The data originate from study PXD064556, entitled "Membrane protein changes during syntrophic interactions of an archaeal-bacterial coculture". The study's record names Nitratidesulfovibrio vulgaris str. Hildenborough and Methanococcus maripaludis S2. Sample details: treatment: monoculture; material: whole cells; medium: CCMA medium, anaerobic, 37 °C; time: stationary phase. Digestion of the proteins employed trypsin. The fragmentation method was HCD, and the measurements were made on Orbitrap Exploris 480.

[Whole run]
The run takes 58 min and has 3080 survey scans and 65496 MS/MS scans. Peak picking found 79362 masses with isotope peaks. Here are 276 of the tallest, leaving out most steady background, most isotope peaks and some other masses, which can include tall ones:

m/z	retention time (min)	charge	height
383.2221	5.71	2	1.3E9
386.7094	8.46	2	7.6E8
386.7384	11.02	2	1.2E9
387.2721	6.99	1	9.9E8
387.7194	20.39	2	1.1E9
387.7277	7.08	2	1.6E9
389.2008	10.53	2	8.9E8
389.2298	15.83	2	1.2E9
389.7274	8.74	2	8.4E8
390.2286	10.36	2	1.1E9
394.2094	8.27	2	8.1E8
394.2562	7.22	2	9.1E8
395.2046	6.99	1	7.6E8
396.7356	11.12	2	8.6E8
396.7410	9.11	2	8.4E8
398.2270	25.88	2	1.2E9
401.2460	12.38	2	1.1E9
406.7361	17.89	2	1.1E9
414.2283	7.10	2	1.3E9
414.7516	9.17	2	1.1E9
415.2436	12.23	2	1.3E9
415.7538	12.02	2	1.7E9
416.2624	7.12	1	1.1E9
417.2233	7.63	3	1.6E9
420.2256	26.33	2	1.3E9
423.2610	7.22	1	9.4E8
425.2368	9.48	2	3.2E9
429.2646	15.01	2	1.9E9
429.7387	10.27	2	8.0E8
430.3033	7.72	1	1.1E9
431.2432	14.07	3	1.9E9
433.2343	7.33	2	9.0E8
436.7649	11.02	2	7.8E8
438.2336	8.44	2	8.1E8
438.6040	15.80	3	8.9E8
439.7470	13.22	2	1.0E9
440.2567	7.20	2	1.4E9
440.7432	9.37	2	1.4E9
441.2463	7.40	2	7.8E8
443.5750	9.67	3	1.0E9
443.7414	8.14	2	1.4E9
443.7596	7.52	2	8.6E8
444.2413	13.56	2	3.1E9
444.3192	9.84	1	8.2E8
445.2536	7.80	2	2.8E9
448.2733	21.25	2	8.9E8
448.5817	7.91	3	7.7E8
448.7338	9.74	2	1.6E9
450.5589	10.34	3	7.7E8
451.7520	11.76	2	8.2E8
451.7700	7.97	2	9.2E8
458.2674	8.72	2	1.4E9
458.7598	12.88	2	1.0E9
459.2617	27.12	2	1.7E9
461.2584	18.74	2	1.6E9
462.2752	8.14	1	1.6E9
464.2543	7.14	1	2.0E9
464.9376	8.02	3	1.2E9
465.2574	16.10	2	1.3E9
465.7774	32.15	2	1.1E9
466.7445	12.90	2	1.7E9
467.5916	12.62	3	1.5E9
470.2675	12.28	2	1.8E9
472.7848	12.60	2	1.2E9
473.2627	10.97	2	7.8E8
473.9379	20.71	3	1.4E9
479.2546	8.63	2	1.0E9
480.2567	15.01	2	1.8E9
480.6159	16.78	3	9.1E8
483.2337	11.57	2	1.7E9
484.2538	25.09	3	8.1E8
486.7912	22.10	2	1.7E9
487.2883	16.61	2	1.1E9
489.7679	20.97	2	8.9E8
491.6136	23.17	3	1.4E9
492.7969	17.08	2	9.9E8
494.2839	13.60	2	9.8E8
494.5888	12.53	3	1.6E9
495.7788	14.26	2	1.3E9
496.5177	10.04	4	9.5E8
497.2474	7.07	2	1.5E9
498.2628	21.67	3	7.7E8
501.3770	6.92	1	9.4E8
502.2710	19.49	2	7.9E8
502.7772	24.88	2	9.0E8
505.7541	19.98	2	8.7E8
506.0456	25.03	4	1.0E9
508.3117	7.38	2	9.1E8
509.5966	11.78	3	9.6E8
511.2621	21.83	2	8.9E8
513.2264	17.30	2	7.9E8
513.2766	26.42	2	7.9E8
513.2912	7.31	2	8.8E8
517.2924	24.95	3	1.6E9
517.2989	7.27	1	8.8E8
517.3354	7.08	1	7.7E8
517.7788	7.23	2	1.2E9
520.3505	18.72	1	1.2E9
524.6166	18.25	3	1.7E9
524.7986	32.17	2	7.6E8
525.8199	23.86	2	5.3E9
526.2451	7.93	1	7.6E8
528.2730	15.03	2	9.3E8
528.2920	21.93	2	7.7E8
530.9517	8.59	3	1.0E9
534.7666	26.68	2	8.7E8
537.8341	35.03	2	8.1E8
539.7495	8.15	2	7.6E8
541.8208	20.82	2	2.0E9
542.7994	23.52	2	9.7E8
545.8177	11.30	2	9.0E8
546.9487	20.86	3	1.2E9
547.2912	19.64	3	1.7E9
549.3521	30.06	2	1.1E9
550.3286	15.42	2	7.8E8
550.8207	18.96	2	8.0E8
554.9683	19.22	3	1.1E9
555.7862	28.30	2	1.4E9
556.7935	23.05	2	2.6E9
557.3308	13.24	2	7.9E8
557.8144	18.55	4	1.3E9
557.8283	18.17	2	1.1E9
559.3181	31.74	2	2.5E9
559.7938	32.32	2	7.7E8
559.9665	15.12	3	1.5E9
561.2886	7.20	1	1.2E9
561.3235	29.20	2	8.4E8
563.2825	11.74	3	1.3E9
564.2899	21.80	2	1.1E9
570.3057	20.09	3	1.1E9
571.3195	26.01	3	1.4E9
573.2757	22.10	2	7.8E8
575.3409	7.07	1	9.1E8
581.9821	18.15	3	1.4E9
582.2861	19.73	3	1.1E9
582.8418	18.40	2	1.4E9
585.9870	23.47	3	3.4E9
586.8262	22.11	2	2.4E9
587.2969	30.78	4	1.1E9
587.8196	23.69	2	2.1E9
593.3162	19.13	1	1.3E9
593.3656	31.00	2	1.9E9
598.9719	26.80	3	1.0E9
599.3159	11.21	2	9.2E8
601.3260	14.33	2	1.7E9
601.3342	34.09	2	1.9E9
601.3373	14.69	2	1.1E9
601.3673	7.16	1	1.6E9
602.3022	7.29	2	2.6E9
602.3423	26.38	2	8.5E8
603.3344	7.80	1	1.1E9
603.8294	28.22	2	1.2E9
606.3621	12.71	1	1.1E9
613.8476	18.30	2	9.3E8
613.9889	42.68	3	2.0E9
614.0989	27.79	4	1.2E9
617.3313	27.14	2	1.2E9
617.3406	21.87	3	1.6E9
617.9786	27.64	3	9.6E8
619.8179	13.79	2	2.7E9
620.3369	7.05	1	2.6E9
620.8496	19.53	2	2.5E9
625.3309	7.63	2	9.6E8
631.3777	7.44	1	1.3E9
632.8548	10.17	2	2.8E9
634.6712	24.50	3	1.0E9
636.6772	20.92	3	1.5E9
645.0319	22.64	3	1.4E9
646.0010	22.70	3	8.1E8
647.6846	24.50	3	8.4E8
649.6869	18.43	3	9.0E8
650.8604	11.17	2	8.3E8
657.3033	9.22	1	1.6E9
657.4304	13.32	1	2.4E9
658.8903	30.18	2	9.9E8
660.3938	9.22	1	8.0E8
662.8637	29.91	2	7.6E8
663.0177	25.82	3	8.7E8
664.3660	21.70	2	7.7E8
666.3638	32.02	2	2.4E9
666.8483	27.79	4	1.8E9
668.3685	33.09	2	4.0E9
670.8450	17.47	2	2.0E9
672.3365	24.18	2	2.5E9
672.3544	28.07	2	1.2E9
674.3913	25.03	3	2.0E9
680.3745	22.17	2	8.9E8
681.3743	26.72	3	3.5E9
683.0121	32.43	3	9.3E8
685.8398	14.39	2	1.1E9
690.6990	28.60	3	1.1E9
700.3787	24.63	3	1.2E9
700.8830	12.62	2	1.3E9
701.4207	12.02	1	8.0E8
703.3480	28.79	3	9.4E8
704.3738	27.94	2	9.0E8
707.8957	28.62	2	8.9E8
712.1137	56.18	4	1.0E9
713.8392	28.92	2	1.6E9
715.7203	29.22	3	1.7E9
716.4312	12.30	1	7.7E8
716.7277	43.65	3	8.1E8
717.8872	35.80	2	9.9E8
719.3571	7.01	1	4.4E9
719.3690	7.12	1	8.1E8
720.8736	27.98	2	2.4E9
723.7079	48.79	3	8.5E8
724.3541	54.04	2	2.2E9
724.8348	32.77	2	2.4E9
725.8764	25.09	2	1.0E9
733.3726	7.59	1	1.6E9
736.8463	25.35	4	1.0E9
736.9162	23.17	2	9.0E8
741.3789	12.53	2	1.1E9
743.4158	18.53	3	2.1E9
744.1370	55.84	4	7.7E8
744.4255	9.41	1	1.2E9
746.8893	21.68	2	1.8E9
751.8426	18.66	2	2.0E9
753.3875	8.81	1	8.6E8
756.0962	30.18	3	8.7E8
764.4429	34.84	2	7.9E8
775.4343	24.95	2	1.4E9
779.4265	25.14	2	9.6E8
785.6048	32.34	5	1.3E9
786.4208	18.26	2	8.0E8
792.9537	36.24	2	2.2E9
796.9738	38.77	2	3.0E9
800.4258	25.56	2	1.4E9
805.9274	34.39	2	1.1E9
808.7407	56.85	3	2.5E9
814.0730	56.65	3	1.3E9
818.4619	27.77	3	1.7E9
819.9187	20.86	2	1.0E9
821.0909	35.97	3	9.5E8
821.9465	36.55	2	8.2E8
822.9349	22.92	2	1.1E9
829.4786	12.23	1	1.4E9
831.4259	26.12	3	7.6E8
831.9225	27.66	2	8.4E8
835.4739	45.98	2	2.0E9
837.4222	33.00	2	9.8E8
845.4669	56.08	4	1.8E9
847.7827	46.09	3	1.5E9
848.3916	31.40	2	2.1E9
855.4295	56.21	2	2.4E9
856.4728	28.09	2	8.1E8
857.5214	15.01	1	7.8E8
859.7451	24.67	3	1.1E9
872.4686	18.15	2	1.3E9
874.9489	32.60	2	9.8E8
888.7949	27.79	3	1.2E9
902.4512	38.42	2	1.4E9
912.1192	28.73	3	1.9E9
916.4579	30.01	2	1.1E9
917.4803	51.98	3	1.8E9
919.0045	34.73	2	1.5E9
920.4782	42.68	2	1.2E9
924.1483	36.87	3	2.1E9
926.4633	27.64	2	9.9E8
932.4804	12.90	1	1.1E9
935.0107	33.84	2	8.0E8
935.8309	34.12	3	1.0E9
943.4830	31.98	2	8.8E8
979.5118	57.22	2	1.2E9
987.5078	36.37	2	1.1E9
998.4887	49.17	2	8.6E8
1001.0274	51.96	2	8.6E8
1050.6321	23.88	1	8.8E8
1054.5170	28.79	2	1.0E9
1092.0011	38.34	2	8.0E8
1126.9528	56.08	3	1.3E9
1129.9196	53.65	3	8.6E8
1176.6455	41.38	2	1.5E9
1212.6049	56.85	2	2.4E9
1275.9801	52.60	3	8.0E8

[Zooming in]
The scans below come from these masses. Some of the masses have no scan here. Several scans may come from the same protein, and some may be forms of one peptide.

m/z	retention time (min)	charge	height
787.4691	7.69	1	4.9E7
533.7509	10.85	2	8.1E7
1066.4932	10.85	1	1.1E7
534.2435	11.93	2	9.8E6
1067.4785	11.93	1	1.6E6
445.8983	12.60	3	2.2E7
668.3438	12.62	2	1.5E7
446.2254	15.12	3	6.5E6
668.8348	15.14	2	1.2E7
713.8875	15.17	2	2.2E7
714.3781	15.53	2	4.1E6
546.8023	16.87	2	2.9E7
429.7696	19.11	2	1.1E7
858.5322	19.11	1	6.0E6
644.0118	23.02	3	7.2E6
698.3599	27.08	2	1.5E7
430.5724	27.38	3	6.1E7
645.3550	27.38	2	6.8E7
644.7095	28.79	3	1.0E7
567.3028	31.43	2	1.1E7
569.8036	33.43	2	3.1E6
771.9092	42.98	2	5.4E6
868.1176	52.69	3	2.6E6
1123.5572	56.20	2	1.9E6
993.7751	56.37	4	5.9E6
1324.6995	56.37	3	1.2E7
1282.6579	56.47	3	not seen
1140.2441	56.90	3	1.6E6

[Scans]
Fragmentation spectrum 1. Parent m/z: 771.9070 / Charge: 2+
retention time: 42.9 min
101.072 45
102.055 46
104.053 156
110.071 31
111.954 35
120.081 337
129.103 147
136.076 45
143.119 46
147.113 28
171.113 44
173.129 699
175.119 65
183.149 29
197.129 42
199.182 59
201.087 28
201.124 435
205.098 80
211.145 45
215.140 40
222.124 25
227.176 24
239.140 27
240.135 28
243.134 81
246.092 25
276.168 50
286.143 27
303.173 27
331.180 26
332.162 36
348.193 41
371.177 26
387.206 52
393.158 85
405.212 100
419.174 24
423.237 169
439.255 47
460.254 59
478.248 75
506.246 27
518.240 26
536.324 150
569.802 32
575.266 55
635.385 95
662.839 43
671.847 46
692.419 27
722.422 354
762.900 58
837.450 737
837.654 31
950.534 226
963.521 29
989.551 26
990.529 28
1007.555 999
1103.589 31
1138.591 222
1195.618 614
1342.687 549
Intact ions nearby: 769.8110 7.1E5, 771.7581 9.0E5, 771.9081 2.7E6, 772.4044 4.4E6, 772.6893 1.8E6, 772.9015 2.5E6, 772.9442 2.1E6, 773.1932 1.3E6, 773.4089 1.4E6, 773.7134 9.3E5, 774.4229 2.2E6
Explained peaks: 175.119 [y1], 276.168 [y2], 423.237 [y3], 536.324 [y4], 635.385 [y5], 722.422 [y6], 837.450 [y7], 950.534 [y8], 1007.555 [y9], 1138.591 [y10], 569.802 [y10++], 1195.618 [y11], 1342.687 [y12], 671.847 [y12++], 201.124 [b2], 348.193 [b3], 405.212 [b4], 989.551 [y9-H2O], 990.529 [y9-NH3], 662.839 [y12-H2O++], 387.206 [b4-H2O], 518.240 [b5-H2O], 575.266 [b6-H2O], 173.129 [a2], 762.900 [precursor-H2O++], 143.119 [int GI-CO], 171.113 [int GI], 205.098 [int FG], 246.092 [int GMG], 286.143 [int GID], 393.158 [int FGMG], 104.053 [M immonium], 120.081 [F immonium]
Best hit: TVFGMGIDSVIFTR
Match confidence: possible
Runners-up: TVFGMGLDSVIFTR (possible)
The sequence fits with Ile and with Leu.

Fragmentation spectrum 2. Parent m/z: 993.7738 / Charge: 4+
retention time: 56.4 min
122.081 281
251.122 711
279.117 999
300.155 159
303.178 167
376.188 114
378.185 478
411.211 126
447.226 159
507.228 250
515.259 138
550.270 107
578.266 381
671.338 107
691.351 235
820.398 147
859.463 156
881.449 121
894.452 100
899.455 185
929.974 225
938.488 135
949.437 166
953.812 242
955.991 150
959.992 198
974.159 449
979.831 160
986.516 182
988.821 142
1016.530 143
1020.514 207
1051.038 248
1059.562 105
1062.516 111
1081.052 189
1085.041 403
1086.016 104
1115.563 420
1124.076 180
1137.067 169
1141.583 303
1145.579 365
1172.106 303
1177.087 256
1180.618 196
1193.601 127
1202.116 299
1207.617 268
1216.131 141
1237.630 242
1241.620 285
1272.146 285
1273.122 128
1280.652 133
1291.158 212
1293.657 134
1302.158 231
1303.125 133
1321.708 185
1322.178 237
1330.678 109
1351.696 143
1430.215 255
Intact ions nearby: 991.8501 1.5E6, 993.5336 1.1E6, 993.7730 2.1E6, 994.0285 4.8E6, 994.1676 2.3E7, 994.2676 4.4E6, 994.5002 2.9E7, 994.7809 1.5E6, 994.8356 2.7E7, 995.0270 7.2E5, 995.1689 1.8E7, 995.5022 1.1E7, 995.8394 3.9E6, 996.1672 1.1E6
Explained peaks: 859.463 [y8], 671.338 [b12++]
Best hit: IVVNKTNEDNDVVVVTSAMTQVTNSLVEISAQALDVR
Match confidence: possible

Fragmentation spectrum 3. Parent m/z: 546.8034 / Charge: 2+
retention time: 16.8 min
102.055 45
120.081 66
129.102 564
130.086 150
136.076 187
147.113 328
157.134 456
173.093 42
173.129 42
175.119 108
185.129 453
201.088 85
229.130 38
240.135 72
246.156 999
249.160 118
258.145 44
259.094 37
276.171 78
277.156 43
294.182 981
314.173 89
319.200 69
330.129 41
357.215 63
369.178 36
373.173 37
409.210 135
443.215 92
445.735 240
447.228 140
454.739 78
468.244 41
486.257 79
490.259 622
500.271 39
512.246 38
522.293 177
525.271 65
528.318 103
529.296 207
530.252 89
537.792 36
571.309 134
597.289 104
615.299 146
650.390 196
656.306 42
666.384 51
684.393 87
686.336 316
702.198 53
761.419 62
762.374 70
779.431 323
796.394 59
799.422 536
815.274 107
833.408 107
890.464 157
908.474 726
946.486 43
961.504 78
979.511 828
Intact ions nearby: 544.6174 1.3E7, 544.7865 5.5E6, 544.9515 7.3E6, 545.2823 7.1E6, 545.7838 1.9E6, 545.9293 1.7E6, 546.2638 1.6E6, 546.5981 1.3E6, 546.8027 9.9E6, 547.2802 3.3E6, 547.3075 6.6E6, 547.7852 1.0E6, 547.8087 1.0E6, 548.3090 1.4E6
Explained peaks: 147.113 [y1], 294.182 [y2], 409.210 [y3], 522.293 [y4], 650.390 [y5], 779.431 [y6], 908.474 [y7], 454.739 [y7++], 979.511 [y8], 490.259 [y8++], 185.129 [b2], 314.173 [b3], 443.215 [b4], 571.309 [b5], 684.393 [b6], 799.422 [b7], 946.486 [b8], 129.102 [y1-H2O], 130.086 [y1-NH3], 276.171 [y2-H2O], 277.156 [y2-NH3], 761.419 [y6-H2O], 890.464 [y7-H2O], 445.735 [y7-H2O++], 961.504 [y8-H2O], 666.384 [b6-H2O], 157.134 [a2], 537.792 [precursor-H2O++], 173.093 [int AE-CO], 201.088 [int AE], 240.135 [int EK-H2O], 258.145 [int EK], 259.094 [int EE], 330.129 [int AEE], 357.215 [int KID], 486.257 [int EKID], 500.271 [int EEKI], 102.055 [E immonium], 120.081 [F immonium]
Best hit: IAEEKIDFK
Match confidence: confident

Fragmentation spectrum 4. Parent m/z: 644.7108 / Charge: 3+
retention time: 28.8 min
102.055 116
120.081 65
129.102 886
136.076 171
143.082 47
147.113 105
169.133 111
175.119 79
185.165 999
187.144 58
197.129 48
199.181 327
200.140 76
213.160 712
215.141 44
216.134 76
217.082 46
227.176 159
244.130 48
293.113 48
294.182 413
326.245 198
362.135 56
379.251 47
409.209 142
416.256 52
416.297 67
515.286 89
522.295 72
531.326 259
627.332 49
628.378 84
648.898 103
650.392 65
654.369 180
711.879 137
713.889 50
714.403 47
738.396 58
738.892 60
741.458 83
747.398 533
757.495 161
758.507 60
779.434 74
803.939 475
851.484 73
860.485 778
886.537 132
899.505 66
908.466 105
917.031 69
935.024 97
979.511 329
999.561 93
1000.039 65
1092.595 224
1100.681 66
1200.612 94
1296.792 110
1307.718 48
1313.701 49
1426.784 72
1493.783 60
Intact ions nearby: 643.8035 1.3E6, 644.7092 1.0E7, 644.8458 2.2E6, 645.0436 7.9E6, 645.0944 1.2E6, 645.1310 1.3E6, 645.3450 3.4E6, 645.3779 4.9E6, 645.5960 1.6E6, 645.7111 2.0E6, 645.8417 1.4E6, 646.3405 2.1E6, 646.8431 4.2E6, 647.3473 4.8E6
Compared with scan 3, the neutral mass is about 839.52 Da heavier. Recurring here: that scan's y1, y2, y3, y4, y5, y6, y7 and y8.
Explained peaks: 147.113 [y1], 294.182 [y2], 409.209 [y3], 522.295 [y4], 650.392 [y5], 779.434 [y6], 908.466 [y7], 979.511 [y8], 1092.595 [y9], 1307.718 [y11], 654.369 [y11++], 711.879 [y12++], 1493.783 [y13], 747.398 [y13++], 803.939 [y14++], 860.485 [y15++], 917.031 [y16++], 213.160 [b2], 326.245 [b3], 129.102 [y1-H2O], 738.396 [y13-H2O++], 738.892 [y13-NH3++], 851.484 [y15-H2O++], 185.165 [a2], 199.181 [int IL-CO], 216.134 [int SK], 227.176 [int IL], 102.055 [E immonium], 120.081 [F immonium]
Best hit: VILIADSKIAEEKIDFK
Match confidence: confident
Further peaks fit a co-eluting peptide: AKDTYEAEEDKPVTLEIIDKIR, 4+, precursor 644.84. Ions: 175.119 [y1], 200.140 [b2], 416.297 [y3], 531.326 [y4], 757.495 [y6], 886.537 [y7], 1296.792 [y11]

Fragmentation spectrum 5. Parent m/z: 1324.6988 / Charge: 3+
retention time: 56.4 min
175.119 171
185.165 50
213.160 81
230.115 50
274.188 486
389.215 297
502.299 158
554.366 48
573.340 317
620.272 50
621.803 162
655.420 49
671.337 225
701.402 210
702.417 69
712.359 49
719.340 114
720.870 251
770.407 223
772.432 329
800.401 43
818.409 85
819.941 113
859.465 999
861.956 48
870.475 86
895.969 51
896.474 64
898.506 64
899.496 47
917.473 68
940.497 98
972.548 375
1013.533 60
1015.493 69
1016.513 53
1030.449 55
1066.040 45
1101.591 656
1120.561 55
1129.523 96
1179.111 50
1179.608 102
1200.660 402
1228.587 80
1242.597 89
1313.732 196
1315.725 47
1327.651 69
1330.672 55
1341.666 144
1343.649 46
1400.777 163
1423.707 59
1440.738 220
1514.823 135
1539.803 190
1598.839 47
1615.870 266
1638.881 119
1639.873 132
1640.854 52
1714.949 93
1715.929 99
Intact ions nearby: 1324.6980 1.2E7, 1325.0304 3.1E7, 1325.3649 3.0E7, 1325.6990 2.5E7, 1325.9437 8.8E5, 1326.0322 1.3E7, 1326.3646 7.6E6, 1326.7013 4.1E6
Explained peaks: 175.119 [y1], 274.188 [y2], 389.215 [y3], 502.299 [y4], 573.340 [y5], 701.402 [y6], 772.432 [y7], 859.465 [y8], 972.548 [y9], 1101.591 [y10], 1200.660 [y11], 1400.777 [y13], 1514.823 [y14], 1615.870 [y15], 1714.949 [y16], 213.160 [b2], 554.366 [b5], 655.420 [b6], 898.506 [b8], 1013.533 [b9], 1242.597 [b11], 621.803 [b11++], 1341.666 [b12], 671.337 [b12++], 1440.738 [b13], 720.870 [b13++], 1539.803 [b14], 770.407 [b14++], 1638.881 [b15], 819.941 [b15++], 1179.111 [b22++], 1598.839 [y15-NH3], 1423.707 [b13-NH3], 712.359 [b13-NH3++], 861.956 [b16-NH3++], 940.497 [b18-H2O++], 1120.561 [b21-H2O++], 185.165 [a2], 230.115 [int TQ], 1179.608 [b22++ 13C], 1639.873 [b15 13C]
Best hit: IVVNKTNEDNDVVVVTSAMTQVTNSLVEISAQALDVR
Match confidence: confident

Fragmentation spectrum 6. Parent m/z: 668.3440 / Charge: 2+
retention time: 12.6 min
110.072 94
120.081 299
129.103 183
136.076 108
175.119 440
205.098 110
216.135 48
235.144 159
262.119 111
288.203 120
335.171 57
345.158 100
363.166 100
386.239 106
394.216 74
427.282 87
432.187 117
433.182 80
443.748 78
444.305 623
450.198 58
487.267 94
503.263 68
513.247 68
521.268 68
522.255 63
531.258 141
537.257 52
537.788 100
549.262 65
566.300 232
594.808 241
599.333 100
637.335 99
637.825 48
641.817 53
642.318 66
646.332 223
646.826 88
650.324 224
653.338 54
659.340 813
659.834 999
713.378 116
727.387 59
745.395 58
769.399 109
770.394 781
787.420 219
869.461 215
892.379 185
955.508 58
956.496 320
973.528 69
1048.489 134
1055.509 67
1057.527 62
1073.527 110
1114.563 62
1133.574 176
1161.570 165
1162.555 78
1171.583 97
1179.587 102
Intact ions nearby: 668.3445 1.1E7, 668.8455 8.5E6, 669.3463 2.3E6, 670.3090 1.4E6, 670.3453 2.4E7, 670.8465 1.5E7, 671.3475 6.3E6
Explained peaks: 175.119 [y1], 288.203 [y2], 444.305 [y3], 787.420 [y7], 394.216 [y7++], 443.748 [y8++], 973.528 [y9], 487.267 [y9++], 537.788 [y10++], 566.300 [y11++], 594.808 [y12++], 205.098 [b2], 262.119 [b3], 363.166 [b4], 450.198 [b5], 549.262 [b6], 892.379 [b10], 1048.489 [b11], 1161.570 [b12], 427.282 [y3-NH3], 599.333 [y5-NH3], 713.378 [y6-NH3], 769.399 [y7-H2O], 770.394 [y7-NH3], 869.461 [y8-NH3], 955.508 [y9-H2O], 956.496 [y9-NH3], 1057.527 [y10-NH3], 1114.563 [y11-NH3], 1171.583 [y12-NH3], 345.158 [b4-H2O], 432.187 [b5-H2O], 531.258 [b6-H2O], 335.171 [a4], 1133.574 [a12], 659.340 [precursor-H2O++], 659.834 [precursor-NH3++], 120.081 [F immonium]
Best hit: FGGTSVGNGDRIR
Match confidence: confident

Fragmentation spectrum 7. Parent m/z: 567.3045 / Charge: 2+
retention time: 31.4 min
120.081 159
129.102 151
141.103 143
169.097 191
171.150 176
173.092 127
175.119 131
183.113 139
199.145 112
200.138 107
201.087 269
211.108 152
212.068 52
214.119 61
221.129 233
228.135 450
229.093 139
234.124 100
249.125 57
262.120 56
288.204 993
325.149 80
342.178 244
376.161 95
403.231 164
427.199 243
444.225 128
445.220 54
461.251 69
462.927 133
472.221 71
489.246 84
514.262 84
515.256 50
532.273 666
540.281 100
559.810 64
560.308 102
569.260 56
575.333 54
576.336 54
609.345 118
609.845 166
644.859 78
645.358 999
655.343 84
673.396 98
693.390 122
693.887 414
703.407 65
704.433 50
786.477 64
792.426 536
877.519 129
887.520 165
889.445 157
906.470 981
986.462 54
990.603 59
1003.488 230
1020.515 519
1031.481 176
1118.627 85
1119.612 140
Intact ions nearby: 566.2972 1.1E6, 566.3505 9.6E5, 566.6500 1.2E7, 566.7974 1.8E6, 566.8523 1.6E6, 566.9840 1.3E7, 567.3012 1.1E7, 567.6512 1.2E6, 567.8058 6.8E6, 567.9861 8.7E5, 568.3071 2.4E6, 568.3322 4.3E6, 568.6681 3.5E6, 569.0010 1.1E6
Explained peaks: 175.119 [y1], 288.204 [y2], 403.231 [y3], 532.273 [y4], 645.358 [y5], 792.426 [y6], 906.470 [y7], 1020.515 [y8], 228.135 [b2], 342.178 [b3], 489.246 [b4], 514.262 [y4-H2O], 889.445 [y7-NH3], 445.220 [y7-NH3++], 1003.488 [y8-NH3], 211.108 [b2-NH3], 325.149 [b3-NH3], 472.221 [b4-NH3], 200.138 [a2], 461.251 [a4], 229.093 [int NN], 234.124 [int NF-CO], 262.120 [int NF], 376.161 [int NNF], 120.081 [F immonium]
Best hit: INNFIEDLR
Match confidence: confident

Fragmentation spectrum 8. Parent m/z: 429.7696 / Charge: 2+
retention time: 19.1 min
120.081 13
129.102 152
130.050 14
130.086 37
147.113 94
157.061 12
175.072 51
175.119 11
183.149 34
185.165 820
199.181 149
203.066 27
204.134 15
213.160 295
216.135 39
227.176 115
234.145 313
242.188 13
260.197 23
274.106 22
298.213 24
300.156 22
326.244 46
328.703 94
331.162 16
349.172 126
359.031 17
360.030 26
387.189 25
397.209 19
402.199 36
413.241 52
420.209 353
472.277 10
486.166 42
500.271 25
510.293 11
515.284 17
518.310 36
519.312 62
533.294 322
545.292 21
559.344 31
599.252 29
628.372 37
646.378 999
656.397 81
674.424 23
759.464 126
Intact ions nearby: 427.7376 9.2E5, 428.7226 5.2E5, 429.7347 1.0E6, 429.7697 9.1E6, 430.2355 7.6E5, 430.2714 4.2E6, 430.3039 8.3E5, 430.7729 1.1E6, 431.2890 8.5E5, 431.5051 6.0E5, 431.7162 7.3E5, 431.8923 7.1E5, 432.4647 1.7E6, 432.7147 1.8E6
Relative to scan 4, this peptide measures about 1073.59 Da lighter. The peaks in common include scan 4's b2, b3 and y1.
Explained peaks: 147.113 [y1], 234.145 [y2], 349.172 [y3], 420.209 [y4], 533.294 [y5], 646.378 [y6], 759.464 [y7], 213.160 [b2], 326.244 [b3], 129.102 [y1-H2O], 130.086 [y1-NH3], 216.135 [y2-H2O], 331.162 [y3-H2O], 402.199 [y4-H2O], 515.284 [y5-H2O], 628.372 [y6-H2O], 185.165 [a2], 175.072 [int DS-CO], 199.181 [int IL-CO], 203.066 [int DS], 227.176 [int IL], 274.106 [int ADS], 298.213 [int LIA], 300.156 [int IAD], 387.189 [int IADS], 413.241 [int LIAD]
Best hit: VILIADSK
Match confidence: confident

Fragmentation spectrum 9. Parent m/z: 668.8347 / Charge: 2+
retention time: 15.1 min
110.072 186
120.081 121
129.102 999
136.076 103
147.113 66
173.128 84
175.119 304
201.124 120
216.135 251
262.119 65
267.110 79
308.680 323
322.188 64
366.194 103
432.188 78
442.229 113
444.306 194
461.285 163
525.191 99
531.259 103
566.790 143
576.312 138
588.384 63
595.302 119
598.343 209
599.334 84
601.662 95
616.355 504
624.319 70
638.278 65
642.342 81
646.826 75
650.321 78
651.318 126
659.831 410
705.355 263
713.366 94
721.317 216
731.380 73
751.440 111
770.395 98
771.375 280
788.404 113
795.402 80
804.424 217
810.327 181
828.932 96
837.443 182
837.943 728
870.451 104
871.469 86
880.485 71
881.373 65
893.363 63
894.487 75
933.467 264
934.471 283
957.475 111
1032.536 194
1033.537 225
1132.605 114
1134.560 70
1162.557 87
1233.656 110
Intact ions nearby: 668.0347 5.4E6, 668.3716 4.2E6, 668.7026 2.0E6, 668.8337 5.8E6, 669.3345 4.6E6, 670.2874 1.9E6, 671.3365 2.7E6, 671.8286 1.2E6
Against scan 6, the neutral mass is about 0.98 Da heavier. Shared peaks include that scan's b3, y1 and y3. Shifted by that mass, divided by the ion's charge: that scan's b10 to 893.363, b12 to 1162.557, y7 to 788.404, y11++ to 566.790, y12++ to 595.302.
Explained peaks: 175.119 [y1], 444.306 [y3], 616.355 [y5], 731.380 [y6], 366.194 [y6++], 788.404 [y7], 566.790 [y11++], 595.302 [y12++], 262.119 [b3], 721.317 [b8], 893.363 [b10], 1162.557 [b12], 598.343 [y5-H2O], 599.334 [y5-NH3], 713.366 [y6-H2O], 770.395 [y7-H2O], 771.375 [y7-NH3], 870.451 [y8-NH3], 957.475 [y9-NH3], 432.188 [b5-H2O], 531.259 [b6-H2O], 1134.560 [a12], 659.831 [precursor-H2O++], 120.081 [F immonium]
Best hit: FGGTSVGN[+0.9840]GDRIR
Match confidence: confident

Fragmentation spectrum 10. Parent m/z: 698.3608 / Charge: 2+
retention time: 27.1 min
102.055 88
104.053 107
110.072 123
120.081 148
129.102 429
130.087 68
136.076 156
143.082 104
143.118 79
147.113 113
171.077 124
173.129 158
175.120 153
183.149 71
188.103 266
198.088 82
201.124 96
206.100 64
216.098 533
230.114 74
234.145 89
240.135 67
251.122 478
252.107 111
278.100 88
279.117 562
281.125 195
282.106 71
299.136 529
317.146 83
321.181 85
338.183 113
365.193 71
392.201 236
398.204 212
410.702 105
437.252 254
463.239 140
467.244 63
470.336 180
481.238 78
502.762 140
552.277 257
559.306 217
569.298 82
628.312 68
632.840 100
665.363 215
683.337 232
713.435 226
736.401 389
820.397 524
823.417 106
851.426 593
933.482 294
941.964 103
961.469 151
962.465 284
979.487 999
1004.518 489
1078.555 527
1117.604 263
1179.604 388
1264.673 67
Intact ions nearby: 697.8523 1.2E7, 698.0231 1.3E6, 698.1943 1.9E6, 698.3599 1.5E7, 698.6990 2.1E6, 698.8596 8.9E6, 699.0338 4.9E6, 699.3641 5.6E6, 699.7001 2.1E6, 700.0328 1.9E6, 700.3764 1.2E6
Explained peaks: 147.113 [y1], 234.145 [y2], 321.181 [y3], 569.298 [y5], 683.337 [y6], 820.397 [y7], 410.702 [y7++], 933.482 [y8], 467.244 [y8++], 1004.518 [y9], 502.762 [y9++], 1117.604 [y10], 559.306 [y10++], 1264.673 [y11], 632.840 [y11++], 279.117 [b2], 392.201 [b3], 463.239 [b4], 129.102 [y1-H2O], 130.087 [y1-NH3], 251.122 [a2], 365.193 [int LHN], 104.053 [M immonium], 110.072 [H immonium], 120.081 [F immonium]
Best hit: MFIALHNTFSSK
Match confidence: confident

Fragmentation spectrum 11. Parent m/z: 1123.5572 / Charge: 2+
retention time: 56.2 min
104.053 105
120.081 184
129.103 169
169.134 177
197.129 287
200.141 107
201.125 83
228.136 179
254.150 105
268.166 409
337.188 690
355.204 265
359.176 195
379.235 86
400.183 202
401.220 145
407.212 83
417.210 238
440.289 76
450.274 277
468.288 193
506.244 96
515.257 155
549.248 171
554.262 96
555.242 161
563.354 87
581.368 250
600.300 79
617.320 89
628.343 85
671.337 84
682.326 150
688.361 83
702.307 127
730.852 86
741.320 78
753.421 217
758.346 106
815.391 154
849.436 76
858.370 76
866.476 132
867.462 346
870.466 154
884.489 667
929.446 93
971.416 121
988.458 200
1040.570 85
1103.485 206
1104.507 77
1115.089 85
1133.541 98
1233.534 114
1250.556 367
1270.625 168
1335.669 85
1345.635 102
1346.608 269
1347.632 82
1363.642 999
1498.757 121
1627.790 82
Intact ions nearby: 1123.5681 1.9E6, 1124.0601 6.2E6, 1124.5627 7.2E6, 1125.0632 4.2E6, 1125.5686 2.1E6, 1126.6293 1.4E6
Explained peaks: 401.220 [y3], 515.257 [y4], 628.343 [y5], 870.466 [y7], 1040.570 [y9], 1270.625 [y11], 1498.757 [y13], 1627.790 [y14], 228.136 [b2], 359.176 [b3], 506.244 [b4], 200.141 [a2], 104.053 [M immonium], 120.081 [F immonium]
Best hit: NLMFLEDIDDAVEILNPER
Match confidence: confident

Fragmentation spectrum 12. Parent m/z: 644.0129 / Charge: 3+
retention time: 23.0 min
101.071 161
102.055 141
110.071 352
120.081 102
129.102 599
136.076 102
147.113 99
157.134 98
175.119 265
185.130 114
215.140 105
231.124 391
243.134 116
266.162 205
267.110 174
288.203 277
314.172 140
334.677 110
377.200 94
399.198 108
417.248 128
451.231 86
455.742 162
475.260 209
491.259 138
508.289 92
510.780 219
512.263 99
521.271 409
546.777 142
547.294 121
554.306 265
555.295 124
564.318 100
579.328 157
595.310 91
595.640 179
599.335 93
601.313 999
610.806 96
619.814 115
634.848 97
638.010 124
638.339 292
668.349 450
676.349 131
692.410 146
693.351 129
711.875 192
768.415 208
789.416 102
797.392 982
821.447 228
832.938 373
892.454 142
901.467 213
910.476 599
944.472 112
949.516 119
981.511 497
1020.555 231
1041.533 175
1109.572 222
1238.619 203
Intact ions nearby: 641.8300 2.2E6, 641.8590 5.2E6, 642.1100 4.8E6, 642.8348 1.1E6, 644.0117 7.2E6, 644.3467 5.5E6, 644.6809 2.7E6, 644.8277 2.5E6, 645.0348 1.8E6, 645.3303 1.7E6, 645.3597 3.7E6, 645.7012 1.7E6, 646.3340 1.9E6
Explained peaks: 175.119 [y1], 288.203 [y2], 417.248 [y3], 554.306 [y4], 668.349 [y5], 334.677 [y5++], 797.392 [y6], 399.198 [y6++], 910.476 [y7], 455.742 [y7++], 981.511 [y8], 491.259 [y8++], 1109.572 [y9], 555.295 [y9++], 1238.619 [y10], 619.814 [y10++], 676.349 [y11++], 711.875 [y12++], 768.415 [y13++], 832.938 [y14++], 901.467 [y15++], 601.313 [y15+++], 266.162 [b2], 508.289 [b4], 579.328 [b5], 692.410 [b6], 821.447 [b7], 949.516 [b8], 475.260 [b8++], 1020.555 [b9], 510.780 [b9++], 892.454 [y7-H2O], 546.777 [y9-NH3++], 610.806 [y10-H2O++], 377.200 [b3-H2O], 638.010 [precursor-H2O+++], 638.339 [precursor-NH3+++], 157.134 [int IA-CO], 185.130 [int IA], 215.140 [int EI-CO], 243.134 [int EI], 267.110 [int HE], 314.172 [int EIA], 451.231 [int HEIA], 101.071 [Q immonium], 102.055 [E immonium], 110.071 [H immonium]
Best hit: KHEIAIEQAIENHEIR
Match confidence: confident

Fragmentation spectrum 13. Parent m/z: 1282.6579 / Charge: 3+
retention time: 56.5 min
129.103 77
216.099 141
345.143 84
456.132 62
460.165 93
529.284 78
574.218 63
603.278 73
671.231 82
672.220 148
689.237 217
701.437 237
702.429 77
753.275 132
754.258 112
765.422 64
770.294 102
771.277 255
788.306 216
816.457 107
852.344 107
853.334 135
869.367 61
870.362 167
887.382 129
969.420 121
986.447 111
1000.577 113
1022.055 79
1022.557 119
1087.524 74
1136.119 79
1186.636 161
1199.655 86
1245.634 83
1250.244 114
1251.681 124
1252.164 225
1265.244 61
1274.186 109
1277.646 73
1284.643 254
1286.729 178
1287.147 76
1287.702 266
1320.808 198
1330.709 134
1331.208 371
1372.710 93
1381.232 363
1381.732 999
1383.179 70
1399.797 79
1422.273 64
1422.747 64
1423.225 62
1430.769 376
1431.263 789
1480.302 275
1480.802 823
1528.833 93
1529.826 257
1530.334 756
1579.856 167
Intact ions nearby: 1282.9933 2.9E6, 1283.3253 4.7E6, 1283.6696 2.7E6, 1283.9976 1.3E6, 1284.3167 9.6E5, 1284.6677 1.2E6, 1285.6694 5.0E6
Explained peaks: 701.437 [y6], 816.457 [y7], 1000.577 [y9], 1199.655 [y11], 1286.729 [y12], 1399.797 [y13], 1528.833 [y14], 1022.055 [y19++], 1251.681 [y23++], 1330.709 [y25++], 1381.232 [y26++], 1430.769 [y27++], 1480.302 [y28++], 1529.826 [y29++], 216.099 [b2], 345.143 [b3], 460.165 [b4], 574.218 [b5], 689.237 [b6], 788.306 [b7], 887.382 [b8], 986.447 [b9], 129.103 [y1-H2O], 1372.710 [y26-NH3++], 1422.273 [y27-NH3++], 671.231 [b6-H2O], 672.220 [b6-NH3], 770.294 [b7-H2O], 771.277 [b7-NH3], 869.367 [b8-H2O], 870.362 [b8-NH3], 969.420 [b9-NH3], 1022.557 [y19++ 13C], 1331.208 [y25++ 13C], 1381.732 [y26++ 13C], 1431.263 [y27++ 13C], 1480.802 [y28++ 13C], 1530.334 [y29++ 13C]
Best hit: TNEDNDVVVVTSAMTQVTNSLVEISAQALDVRDIAK
Match confidence: confident

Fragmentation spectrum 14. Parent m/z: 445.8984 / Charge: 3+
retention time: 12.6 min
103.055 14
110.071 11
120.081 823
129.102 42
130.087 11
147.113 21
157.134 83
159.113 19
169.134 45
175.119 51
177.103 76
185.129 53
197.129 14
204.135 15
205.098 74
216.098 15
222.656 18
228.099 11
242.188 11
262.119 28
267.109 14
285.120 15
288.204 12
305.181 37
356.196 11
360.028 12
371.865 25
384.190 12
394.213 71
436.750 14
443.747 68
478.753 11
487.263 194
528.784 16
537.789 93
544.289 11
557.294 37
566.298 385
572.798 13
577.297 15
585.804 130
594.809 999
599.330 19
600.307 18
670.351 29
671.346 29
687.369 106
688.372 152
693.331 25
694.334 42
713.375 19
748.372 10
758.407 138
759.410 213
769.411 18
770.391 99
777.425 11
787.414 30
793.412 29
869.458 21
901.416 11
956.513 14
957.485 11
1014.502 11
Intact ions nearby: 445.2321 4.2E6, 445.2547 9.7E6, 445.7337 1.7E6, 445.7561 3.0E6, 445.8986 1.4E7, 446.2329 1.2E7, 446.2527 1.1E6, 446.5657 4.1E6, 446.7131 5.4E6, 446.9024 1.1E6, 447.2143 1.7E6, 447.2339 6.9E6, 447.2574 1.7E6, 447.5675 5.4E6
Same neutral mass as scan 6, at another charge and at about the same time. Recurring here: scan 6's y2, y7, y7++, y8++, y9++, y10++, y11++ and y12++.
Explained peaks: 175.119 [y1], 288.204 [y2], 222.656 [y3++], 787.414 [y7], 394.213 [y7++], 443.747 [y8++], 487.263 [y9++], 537.789 [y10++], 566.298 [y11++], 594.809 [y12++], 205.098 [b2], 262.119 [b3], 599.330 [y5-NH3], 713.375 [y6-NH3], 769.411 [y7-H2O], 770.391 [y7-NH3], 869.458 [y8-NH3], 478.753 [y9-NH3++], 528.784 [y10-H2O++], 557.294 [y11-H2O++], 585.804 [y12-H2O++], 177.103 [a2], 216.098 [int GGT], 120.081 [F immonium]
Best hit: FGGTSVGNGDRIR
Match confidence: confident

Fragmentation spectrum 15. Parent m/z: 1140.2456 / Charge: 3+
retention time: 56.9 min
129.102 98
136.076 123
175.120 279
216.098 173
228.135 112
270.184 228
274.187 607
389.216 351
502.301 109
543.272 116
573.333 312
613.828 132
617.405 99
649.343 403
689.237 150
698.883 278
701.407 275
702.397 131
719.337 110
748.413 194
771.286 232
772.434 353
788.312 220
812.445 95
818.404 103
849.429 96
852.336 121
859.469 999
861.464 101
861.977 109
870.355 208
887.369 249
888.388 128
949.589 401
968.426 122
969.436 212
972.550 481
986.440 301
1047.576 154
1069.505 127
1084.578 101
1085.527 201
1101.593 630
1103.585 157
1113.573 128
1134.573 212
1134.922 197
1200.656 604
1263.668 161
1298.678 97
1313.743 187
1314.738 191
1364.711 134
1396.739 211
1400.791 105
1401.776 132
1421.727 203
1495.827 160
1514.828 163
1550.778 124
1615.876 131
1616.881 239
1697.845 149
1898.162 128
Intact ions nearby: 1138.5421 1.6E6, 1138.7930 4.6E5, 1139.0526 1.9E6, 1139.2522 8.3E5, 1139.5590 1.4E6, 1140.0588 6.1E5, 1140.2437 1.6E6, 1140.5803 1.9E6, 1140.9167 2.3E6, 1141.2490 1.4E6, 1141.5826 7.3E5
Compared with scan 13, this peptide measures about 427.24 Da lighter. Shared peaks include that scan's b2, b6, b7, b8 and b9. Shifted by that mass: scan 13's y7 to 389.216 (y3 here), y9 to 573.333 (y5 here), y11 to 772.434 (y7 here), y13 to 972.550 (y9 here), y14 to 1101.593 (y10 here).
Explained peaks: 175.120 [y1], 274.187 [y2], 389.216 [y3], 502.301 [y4], 573.333 [y5], 701.407 [y6], 772.434 [y7], 859.469 [y8], 972.550 [y9], 1101.593 [y10], 1200.656 [y11], 1313.743 [y12], 1400.791 [y13], 1514.828 [y14], 1615.876 [y15], 216.098 [b2], 689.237 [b6], 788.312 [b7], 887.369 [b8], 986.440 [b9], 1085.527 [b10], 1084.578 [y10-NH3], 771.286 [b7-NH3], 870.355 [b8-NH3], 968.426 [b9-H2O], 1134.573 [precursor-NH3+++], 228.135 [int QV], 1314.738 [y12 13C], 1616.881 [y15 13C]
Best hit: TNEDNDVVVVTSAMTQVTNSLVEISAQALDVR
Match confidence: confident
Further peaks fit a co-eluting peptide: TGQVLEAREEIAVVQVFEGTSELNTSETKVR, 3+, precursor 1140.60. Ions: 1364.711 [y12], 1396.739 [b13], 1421.727 [y13], 1495.827 [b14], 1550.778 [y14], 1697.845 [y15]

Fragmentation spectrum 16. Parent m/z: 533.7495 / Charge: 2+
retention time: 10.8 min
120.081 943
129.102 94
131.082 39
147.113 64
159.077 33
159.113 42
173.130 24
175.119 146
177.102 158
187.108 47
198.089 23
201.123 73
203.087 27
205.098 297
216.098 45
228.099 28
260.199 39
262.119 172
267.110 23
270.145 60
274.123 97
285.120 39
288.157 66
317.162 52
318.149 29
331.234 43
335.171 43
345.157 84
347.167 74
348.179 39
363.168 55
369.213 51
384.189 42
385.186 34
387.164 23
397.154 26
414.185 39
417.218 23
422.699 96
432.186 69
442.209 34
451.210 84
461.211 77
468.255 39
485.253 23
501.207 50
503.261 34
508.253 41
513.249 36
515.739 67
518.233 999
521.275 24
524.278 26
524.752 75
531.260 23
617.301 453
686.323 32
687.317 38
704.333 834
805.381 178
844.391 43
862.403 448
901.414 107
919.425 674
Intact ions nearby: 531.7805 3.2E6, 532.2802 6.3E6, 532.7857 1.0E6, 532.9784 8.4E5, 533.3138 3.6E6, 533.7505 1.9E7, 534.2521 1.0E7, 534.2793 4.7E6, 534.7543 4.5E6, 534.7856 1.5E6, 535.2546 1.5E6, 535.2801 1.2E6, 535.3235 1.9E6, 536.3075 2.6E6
Relative to scan 14, the neutral mass is about 269.19 Da lighter. Recurring here: scan 14's b2, b3 and y1. Shifted by that mass: that scan's y7 to 518.233 (y5 here).
Explained peaks: 175.119 [y1], 347.167 [y3], 461.211 [y4], 518.233 [y5], 617.301 [y6], 704.333 [y7], 805.381 [y8], 862.403 [y9], 919.425 [y10], 205.098 [b2], 262.119 [b3], 363.168 [b4], 501.207 [y5-NH3], 686.323 [y7-H2O], 844.391 [y9-H2O], 422.699 [y9-H2O++], 901.414 [y10-H2O], 451.210 [y10-H2O++], 345.157 [b4-H2O], 432.186 [b5-H2O], 531.260 [b6-H2O], 177.102 [a2], 335.171 [a4], 131.082 [int GT-CO], 159.077 [int GT], 159.113 [int SV-CO], 187.108 [int SV], 198.089 [int GGT-H2O], 216.098 [int GGT], 270.145 [int TSV-H2O], 288.157 [int TSV], 120.081 [F immonium]
Best hit: FGGTSVGNGDR
Match confidence: confident

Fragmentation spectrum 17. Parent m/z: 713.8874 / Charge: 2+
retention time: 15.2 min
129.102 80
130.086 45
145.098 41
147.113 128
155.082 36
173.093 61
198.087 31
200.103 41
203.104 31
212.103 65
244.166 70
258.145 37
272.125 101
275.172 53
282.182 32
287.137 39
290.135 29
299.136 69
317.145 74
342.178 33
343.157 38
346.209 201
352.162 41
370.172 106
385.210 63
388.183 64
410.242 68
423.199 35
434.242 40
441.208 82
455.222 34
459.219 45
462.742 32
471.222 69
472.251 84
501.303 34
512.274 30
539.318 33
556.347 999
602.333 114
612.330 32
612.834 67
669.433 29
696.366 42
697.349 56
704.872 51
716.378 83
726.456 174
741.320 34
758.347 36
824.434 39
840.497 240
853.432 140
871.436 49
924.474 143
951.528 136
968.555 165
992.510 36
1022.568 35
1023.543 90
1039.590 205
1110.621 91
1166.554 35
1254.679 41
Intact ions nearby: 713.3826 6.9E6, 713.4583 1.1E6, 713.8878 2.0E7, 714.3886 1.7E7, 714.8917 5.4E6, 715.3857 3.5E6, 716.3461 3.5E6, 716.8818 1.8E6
Explained peaks: 147.113 [y1], 275.172 [y2], 346.209 [y3], 556.347 [y5], 669.433 [y6], 726.456 [y7], 840.497 [y8], 968.555 [y9], 1039.590 [y10], 1110.621 [y11], 1254.679 [y13], 173.093 [b2], 317.145 [b4], 388.183 [b5], 459.219 [b6], 758.347 [b9], 871.436 [b10], 129.102 [y1-H2O], 130.086 [y1-NH3], 258.145 [y2-NH3], 539.318 [y5-NH3], 951.528 [y9-NH3], 1022.568 [y10-NH3], 155.082 [b2-H2O], 212.103 [b3-H2O], 299.136 [b4-H2O], 370.172 [b5-H2O], 441.208 [b6-H2O], 741.320 [b9-NH3], 853.432 [b10-H2O], 145.098 [a2], 704.872 [precursor-H2O++], 200.103 [int AQ], 282.182 [int PIA], 287.137 [int GSAA], 410.242 [int PIAQ]
Best hit: ATGSAAQNGIPIAQK
Match confidence: confident

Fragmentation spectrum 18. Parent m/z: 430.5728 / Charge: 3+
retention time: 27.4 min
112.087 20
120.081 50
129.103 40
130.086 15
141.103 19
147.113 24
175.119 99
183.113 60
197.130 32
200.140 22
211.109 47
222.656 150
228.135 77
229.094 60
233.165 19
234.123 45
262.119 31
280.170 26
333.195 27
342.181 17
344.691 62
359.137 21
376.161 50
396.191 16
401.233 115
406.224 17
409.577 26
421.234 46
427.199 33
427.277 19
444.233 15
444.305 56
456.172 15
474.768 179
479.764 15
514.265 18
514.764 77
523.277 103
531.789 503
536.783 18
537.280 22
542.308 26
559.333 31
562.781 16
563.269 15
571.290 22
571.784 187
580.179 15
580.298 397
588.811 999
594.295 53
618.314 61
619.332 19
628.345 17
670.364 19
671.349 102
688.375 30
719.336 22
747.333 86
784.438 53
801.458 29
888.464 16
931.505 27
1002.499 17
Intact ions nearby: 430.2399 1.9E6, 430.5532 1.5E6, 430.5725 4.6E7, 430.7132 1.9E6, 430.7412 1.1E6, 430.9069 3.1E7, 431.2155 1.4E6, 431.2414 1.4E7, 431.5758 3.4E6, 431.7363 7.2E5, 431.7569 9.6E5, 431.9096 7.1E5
Against scan 7, this peptide measures about 156.10 Da heavier. Recurring here: that scan's b2, b3 and y1. Moved by the same mass: that scan's y2 to 444.305 (y3 here), y3 to 559.333 (y4 here), y4 to 688.375 (y5 here), y5 to 801.458 (y6 here).
Explained peaks: 175.119 [y1], 444.305 [y3], 222.656 [y3++], 559.333 [y4], 280.170 [y4++], 688.375 [y5], 344.691 [y5++], 801.458 [y6], 401.233 [y6++], 474.768 [y7++], 531.789 [y8++], 588.811 [y9++], 228.135 [b2], 342.181 [b3], 427.277 [y3-NH3], 542.308 [y4-NH3], 670.364 [y5-H2O], 671.349 [y5-NH3], 784.438 [y6-NH3], 931.505 [y7-NH3], 523.277 [y8-NH3++], 580.298 [y9-NH3++], 211.109 [b2-NH3], 200.140 [a2], 229.094 [int NN], 234.123 [int NF-CO], 262.119 [int NF], 376.161 [int NNF], 514.265 [int EDLR], 112.087 [R-NH3 immonium], 120.081 [F immonium]
Best hit: INNFIEDLRR
Match confidence: confident

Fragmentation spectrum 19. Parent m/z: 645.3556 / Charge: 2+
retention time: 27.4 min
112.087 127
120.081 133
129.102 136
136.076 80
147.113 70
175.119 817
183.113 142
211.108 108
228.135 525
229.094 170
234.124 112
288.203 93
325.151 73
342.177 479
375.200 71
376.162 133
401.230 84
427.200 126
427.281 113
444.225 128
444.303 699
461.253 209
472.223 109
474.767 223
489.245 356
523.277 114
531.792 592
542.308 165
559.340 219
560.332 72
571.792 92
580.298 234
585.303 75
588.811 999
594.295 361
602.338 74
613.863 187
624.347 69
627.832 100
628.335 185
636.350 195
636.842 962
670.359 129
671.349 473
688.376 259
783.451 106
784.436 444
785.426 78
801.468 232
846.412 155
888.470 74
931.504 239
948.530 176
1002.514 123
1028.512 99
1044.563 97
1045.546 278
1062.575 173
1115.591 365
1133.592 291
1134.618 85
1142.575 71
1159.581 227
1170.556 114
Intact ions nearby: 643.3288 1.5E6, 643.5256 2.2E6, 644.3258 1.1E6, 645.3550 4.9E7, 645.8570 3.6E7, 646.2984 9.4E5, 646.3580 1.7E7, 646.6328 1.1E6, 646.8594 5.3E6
The same neutral mass as scan 18, in a different charge state and at about the same time. Recurring here: that scan's y3, y4, y5, y6, y6++, y7++, y8++ and y9++.
Explained peaks: 175.119 [y1], 444.303 [y3], 559.340 [y4], 688.376 [y5], 801.468 [y6], 401.230 [y6++], 948.530 [y7], 474.767 [y7++], 1062.575 [y8], 531.792 [y8++], 588.811 [y9++], 228.135 [b2], 342.177 [b3], 489.245 [b4], 602.338 [b5], 846.412 [b7], 1115.591 [b9], 427.281 [y3-NH3], 542.308 [y4-NH3], 670.359 [y5-H2O], 671.349 [y5-NH3], 783.451 [y6-H2O], 784.436 [y6-NH3], 931.504 [y7-NH3], 1044.563 [y8-H2O], 1045.546 [y8-NH3], 523.277 [y8-NH3++], 1159.581 [y9-NH3], 580.298 [y9-NH3++], 211.108 [b2-NH3], 325.151 [b3-NH3], 472.223 [b4-NH3], 585.303 [b5-NH3], 461.253 [a4], 636.350 [precursor-H2O++], 636.842 [precursor-NH3++], 229.094 [int NN], 376.162 [int NNF], 112.087 [R-NH3 immonium], 120.081 [F immonium]
Best hit: INNFIEDLRR
Match confidence: confident

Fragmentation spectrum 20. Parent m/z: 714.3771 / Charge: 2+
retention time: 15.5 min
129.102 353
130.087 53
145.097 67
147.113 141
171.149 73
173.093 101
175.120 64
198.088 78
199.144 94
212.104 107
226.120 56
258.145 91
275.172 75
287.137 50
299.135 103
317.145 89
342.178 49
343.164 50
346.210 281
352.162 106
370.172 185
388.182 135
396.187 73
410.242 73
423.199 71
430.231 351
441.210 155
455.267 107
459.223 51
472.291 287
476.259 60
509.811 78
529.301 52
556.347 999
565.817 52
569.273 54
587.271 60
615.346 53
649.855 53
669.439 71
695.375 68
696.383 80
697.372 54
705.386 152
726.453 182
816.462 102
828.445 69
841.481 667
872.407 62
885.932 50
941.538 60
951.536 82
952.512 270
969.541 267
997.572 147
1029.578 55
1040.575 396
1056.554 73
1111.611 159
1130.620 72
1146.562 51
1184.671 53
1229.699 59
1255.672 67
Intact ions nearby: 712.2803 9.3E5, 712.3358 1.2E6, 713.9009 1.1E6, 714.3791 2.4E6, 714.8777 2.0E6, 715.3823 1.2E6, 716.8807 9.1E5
Compared with scan 17, this peptide measures about 0.98 Da heavier. The peaks in common include scan 17's b5, b6, y1, y2, y3, y5, y6 and y7. Moved by the same mass: scan 17's b10 to 872.407, y8 to 841.481, y9 to 969.541, y10 to 1040.575, y11 to 1111.611.
Explained peaks: 147.113 [y1], 275.172 [y2], 346.210 [y3], 556.347 [y5], 669.439 [y6], 726.453 [y7], 841.481 [y8], 969.541 [y9], 1040.575 [y10], 1111.611 [y11], 1255.672 [y13], 173.093 [b2], 317.145 [b4], 388.182 [b5], 459.223 [b6], 872.407 [b10], 129.102 [y1-H2O], 130.087 [y1-NH3], 258.145 [y2-NH3], 952.512 [y9-NH3], 212.104 [b3-H2O], 299.135 [b4-H2O], 370.172 [b5-H2O], 441.210 [b6-H2O], 569.273 [b7-H2O], 145.097 [a2], 287.137 [int GSAA], 410.242 [int PIAQ]
Best hit: ATGSAAQN[+0.9840]GIPIAQK
Match confidence: confident

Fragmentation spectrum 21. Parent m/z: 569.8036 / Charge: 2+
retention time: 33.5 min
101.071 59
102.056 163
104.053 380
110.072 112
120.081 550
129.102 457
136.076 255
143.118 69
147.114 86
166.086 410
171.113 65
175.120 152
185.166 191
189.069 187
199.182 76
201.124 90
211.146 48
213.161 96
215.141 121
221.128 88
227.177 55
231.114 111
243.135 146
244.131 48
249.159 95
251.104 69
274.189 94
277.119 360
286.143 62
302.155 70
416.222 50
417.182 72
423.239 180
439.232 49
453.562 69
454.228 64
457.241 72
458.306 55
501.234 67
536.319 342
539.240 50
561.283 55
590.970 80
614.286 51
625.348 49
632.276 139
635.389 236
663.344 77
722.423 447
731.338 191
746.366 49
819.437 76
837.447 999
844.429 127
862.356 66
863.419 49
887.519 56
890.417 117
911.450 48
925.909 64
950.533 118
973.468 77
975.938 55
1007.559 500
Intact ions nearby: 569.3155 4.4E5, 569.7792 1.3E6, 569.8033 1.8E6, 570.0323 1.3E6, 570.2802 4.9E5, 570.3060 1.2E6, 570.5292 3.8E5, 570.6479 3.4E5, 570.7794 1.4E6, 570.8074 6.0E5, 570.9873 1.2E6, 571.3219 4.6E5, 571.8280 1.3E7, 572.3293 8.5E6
Explained peaks: 175.120 [y1], 423.239 [y3], 536.319 [y4], 635.389 [y5], 722.423 [y6], 837.447 [y7], 950.533 [y8], 1007.559 [y9], 189.069 [b2], 302.155 [b3], 417.182 [b4], 819.437 [y7-H2O], 561.283 [precursor-NH3++], 143.118 [int GI-CO], 171.113 [int GI], 185.166 [int VI-CO], 213.161 [int VI], 286.143 [int GID], 104.053 [M immonium], 120.081 [F immonium]
Best hit: MGIDSVIFTR
Match confidence: possible
Runners-up: MGLDSVIFTR (possible)
The sequence fits with Ile and with Leu.

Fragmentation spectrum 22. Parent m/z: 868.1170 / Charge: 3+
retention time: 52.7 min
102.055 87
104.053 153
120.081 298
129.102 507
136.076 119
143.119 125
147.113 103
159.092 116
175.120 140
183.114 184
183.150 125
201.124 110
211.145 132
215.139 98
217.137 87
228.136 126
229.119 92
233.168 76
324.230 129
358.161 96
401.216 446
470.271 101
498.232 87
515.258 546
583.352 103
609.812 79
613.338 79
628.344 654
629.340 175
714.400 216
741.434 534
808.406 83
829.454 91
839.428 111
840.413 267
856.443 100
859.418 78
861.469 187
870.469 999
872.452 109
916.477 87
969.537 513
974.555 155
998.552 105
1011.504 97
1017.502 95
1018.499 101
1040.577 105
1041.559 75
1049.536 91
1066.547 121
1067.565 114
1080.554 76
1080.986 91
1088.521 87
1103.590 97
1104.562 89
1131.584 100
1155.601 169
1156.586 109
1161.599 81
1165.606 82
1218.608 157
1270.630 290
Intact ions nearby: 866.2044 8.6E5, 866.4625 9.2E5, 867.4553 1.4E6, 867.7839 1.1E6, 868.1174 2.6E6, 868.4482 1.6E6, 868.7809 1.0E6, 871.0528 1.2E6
Explained peaks: 175.120 [y1], 401.216 [y3], 515.258 [y4], 628.344 [y5], 741.434 [y6], 870.469 [y7], 969.537 [y8], 1040.577 [y9], 1155.601 [y10], 1270.630 [y11], 1066.547 [y18++], 228.136 [b2], 470.271 [b4], 583.352 [b5], 714.400 [b6], 861.469 [b7], 974.555 [b8], 1103.590 [b9], 1218.608 [b10], 609.812 [b10++], 498.232 [y4-NH3], 201.124 [int DI-CO], 229.119 [int DI], 358.161 [int LED], 102.055 [E immonium], 104.053 [M immonium], 120.081 [F immonium]
Best hit: LNKNLMFLEDIDDAVEILNPER as its M+1 isotope
Match confidence: confident

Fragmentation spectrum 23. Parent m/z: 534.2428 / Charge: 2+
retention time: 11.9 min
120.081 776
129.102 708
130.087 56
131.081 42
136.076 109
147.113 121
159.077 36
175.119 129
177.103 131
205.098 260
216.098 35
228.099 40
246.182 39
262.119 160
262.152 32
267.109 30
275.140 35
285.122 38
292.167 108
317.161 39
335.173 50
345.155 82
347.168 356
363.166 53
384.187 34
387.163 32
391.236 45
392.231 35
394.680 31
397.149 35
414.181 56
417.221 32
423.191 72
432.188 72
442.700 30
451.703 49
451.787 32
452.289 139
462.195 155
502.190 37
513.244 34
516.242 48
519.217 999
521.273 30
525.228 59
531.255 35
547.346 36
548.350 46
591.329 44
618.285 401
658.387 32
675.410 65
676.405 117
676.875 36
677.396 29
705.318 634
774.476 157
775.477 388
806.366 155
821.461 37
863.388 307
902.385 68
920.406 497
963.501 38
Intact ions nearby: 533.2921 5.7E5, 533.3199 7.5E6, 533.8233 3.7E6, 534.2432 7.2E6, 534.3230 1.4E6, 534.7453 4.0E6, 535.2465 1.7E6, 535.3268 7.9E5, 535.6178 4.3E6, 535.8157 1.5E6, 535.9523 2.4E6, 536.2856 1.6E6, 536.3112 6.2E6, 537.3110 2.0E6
Against scan 16, this peptide measures about 0.99 Da heavier. Recurring here: scan 16's b2, b3, b4, y1 and y3. Moved by the same mass: scan 16's y4 to 462.195, y5 to 519.217, y6 to 618.285, y7 to 705.318, y8 to 806.366.
Explained peaks: 175.119 [y1], 347.168 [y3], 462.195 [y4], 519.217 [y5], 618.285 [y6], 705.318 [y7], 806.366 [y8], 863.388 [y9], 920.406 [y10], 205.098 [b2], 262.119 [b3], 363.166 [b4], 502.190 [y5-NH3], 394.680 [y8-H2O++], 423.191 [y9-H2O++], 451.703 [y10-H2O++], 345.155 [b4-H2O], 531.255 [b6-H2O], 177.103 [a2], 335.173 [a4], 131.081 [int GT-CO], 159.077 [int GT], 216.098 [int GGT], 120.081 [F immonium]
Best hit: FGGTSVGN[+0.9840]GDR
Match confidence: confident

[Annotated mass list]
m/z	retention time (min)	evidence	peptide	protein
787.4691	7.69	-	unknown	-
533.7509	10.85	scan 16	FGGTSVGNGDR	lysC
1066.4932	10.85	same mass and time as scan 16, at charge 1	FGGTSVGNGDR	lysC
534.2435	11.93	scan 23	FGGTSVGN[+0.9840]GDR	lysC
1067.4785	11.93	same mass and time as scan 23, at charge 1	FGGTSVGN[+0.9840]GDR	lysC
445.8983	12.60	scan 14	FGGTSVGNGDRIR	lysC
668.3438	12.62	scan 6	FGGTSVGNGDRIR	lysC
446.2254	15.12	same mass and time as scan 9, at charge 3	FGGTSVGN[+0.9840]GDRIR	lysC
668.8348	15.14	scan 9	FGGTSVGN[+0.9840]GDRIR	lysC
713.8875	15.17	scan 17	ATGSAAQNGIPIAQK	Conserved hypothetical Archael protein (Q6M1A6)
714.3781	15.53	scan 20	ATGSAAQN[+0.9840]GIPIAQK	Conserved hypothetical Archael protein (Q6M1A6)
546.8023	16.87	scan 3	IAEEKIDFK	Conserved hypothetical Archael protein (Q6M1A6)
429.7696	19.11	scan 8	VILIADSK	Conserved hypothetical Archael protein (Q6M1A6)
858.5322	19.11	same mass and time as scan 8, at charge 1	VILIADSK	Conserved hypothetical Archael protein (Q6M1A6)
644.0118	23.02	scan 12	KHEIAIEQAIENHEIR	lysC
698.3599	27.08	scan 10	MFIALHNTFSSK	Conserved hypothetical Archael protein (Q6M1A6)
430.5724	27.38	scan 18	INNFIEDLRR	lysC
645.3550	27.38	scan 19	INNFIEDLRR	lysC
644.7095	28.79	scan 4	VILIADSKIAEEKIDFK	Conserved hypothetical Archael protein (Q6M1A6)
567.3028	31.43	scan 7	INNFIEDLR	lysC
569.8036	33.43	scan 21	MGIDSVIFTR (I or L uncertain)	Conserved hypothetical Archael protein (Q6M1A6)
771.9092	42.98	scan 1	TVFGMGIDSVIFTR (I or L uncertain)	Conserved hypothetical Archael protein (Q6M1A6)
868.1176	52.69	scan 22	LNKNLMFLEDIDDAVEILNPER as its M+1 isotope	Conserved hypothetical Archael protein (Q6M1A6)
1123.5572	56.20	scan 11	NLMFLEDIDDAVEILNPER	Conserved hypothetical Archael protein (Q6M1A6)
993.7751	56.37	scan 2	IVVNKTNEDNDVVVVTSAMTQVTNSLVEISAQALDVR (uncertain)	lysC, if the peptide is right
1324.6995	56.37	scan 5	IVVNKTNEDNDVVVVTSAMTQVTNSLVEISAQALDVR	lysC
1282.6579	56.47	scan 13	TNEDNDVVVVTSAMTQVTNSLVEISAQALDVRDIAK	lysC
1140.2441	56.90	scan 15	TNEDNDVVVVTSAMTQVTNSLVEISAQALDVR	lysC

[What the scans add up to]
- Scans 1, 3, 4, 8, 10, 11, 17, 20, 21 and 22: 9 peptides of Conserved hypothetical Archael protein (MMP0010, Q6M1A6). These scans cover residues 1-12, 20-48 and 53-91 of its 141 residues.
- Scans 5, 6, 7, 9, 12, 13, 14, 15, 16, 18, 19 and 23: 8 peptides of Aspartokinase (lysC, Q6LYH4). These scans cover residues 7-19 and 24-90 of its 468 residues. Scan 2 may belong here too.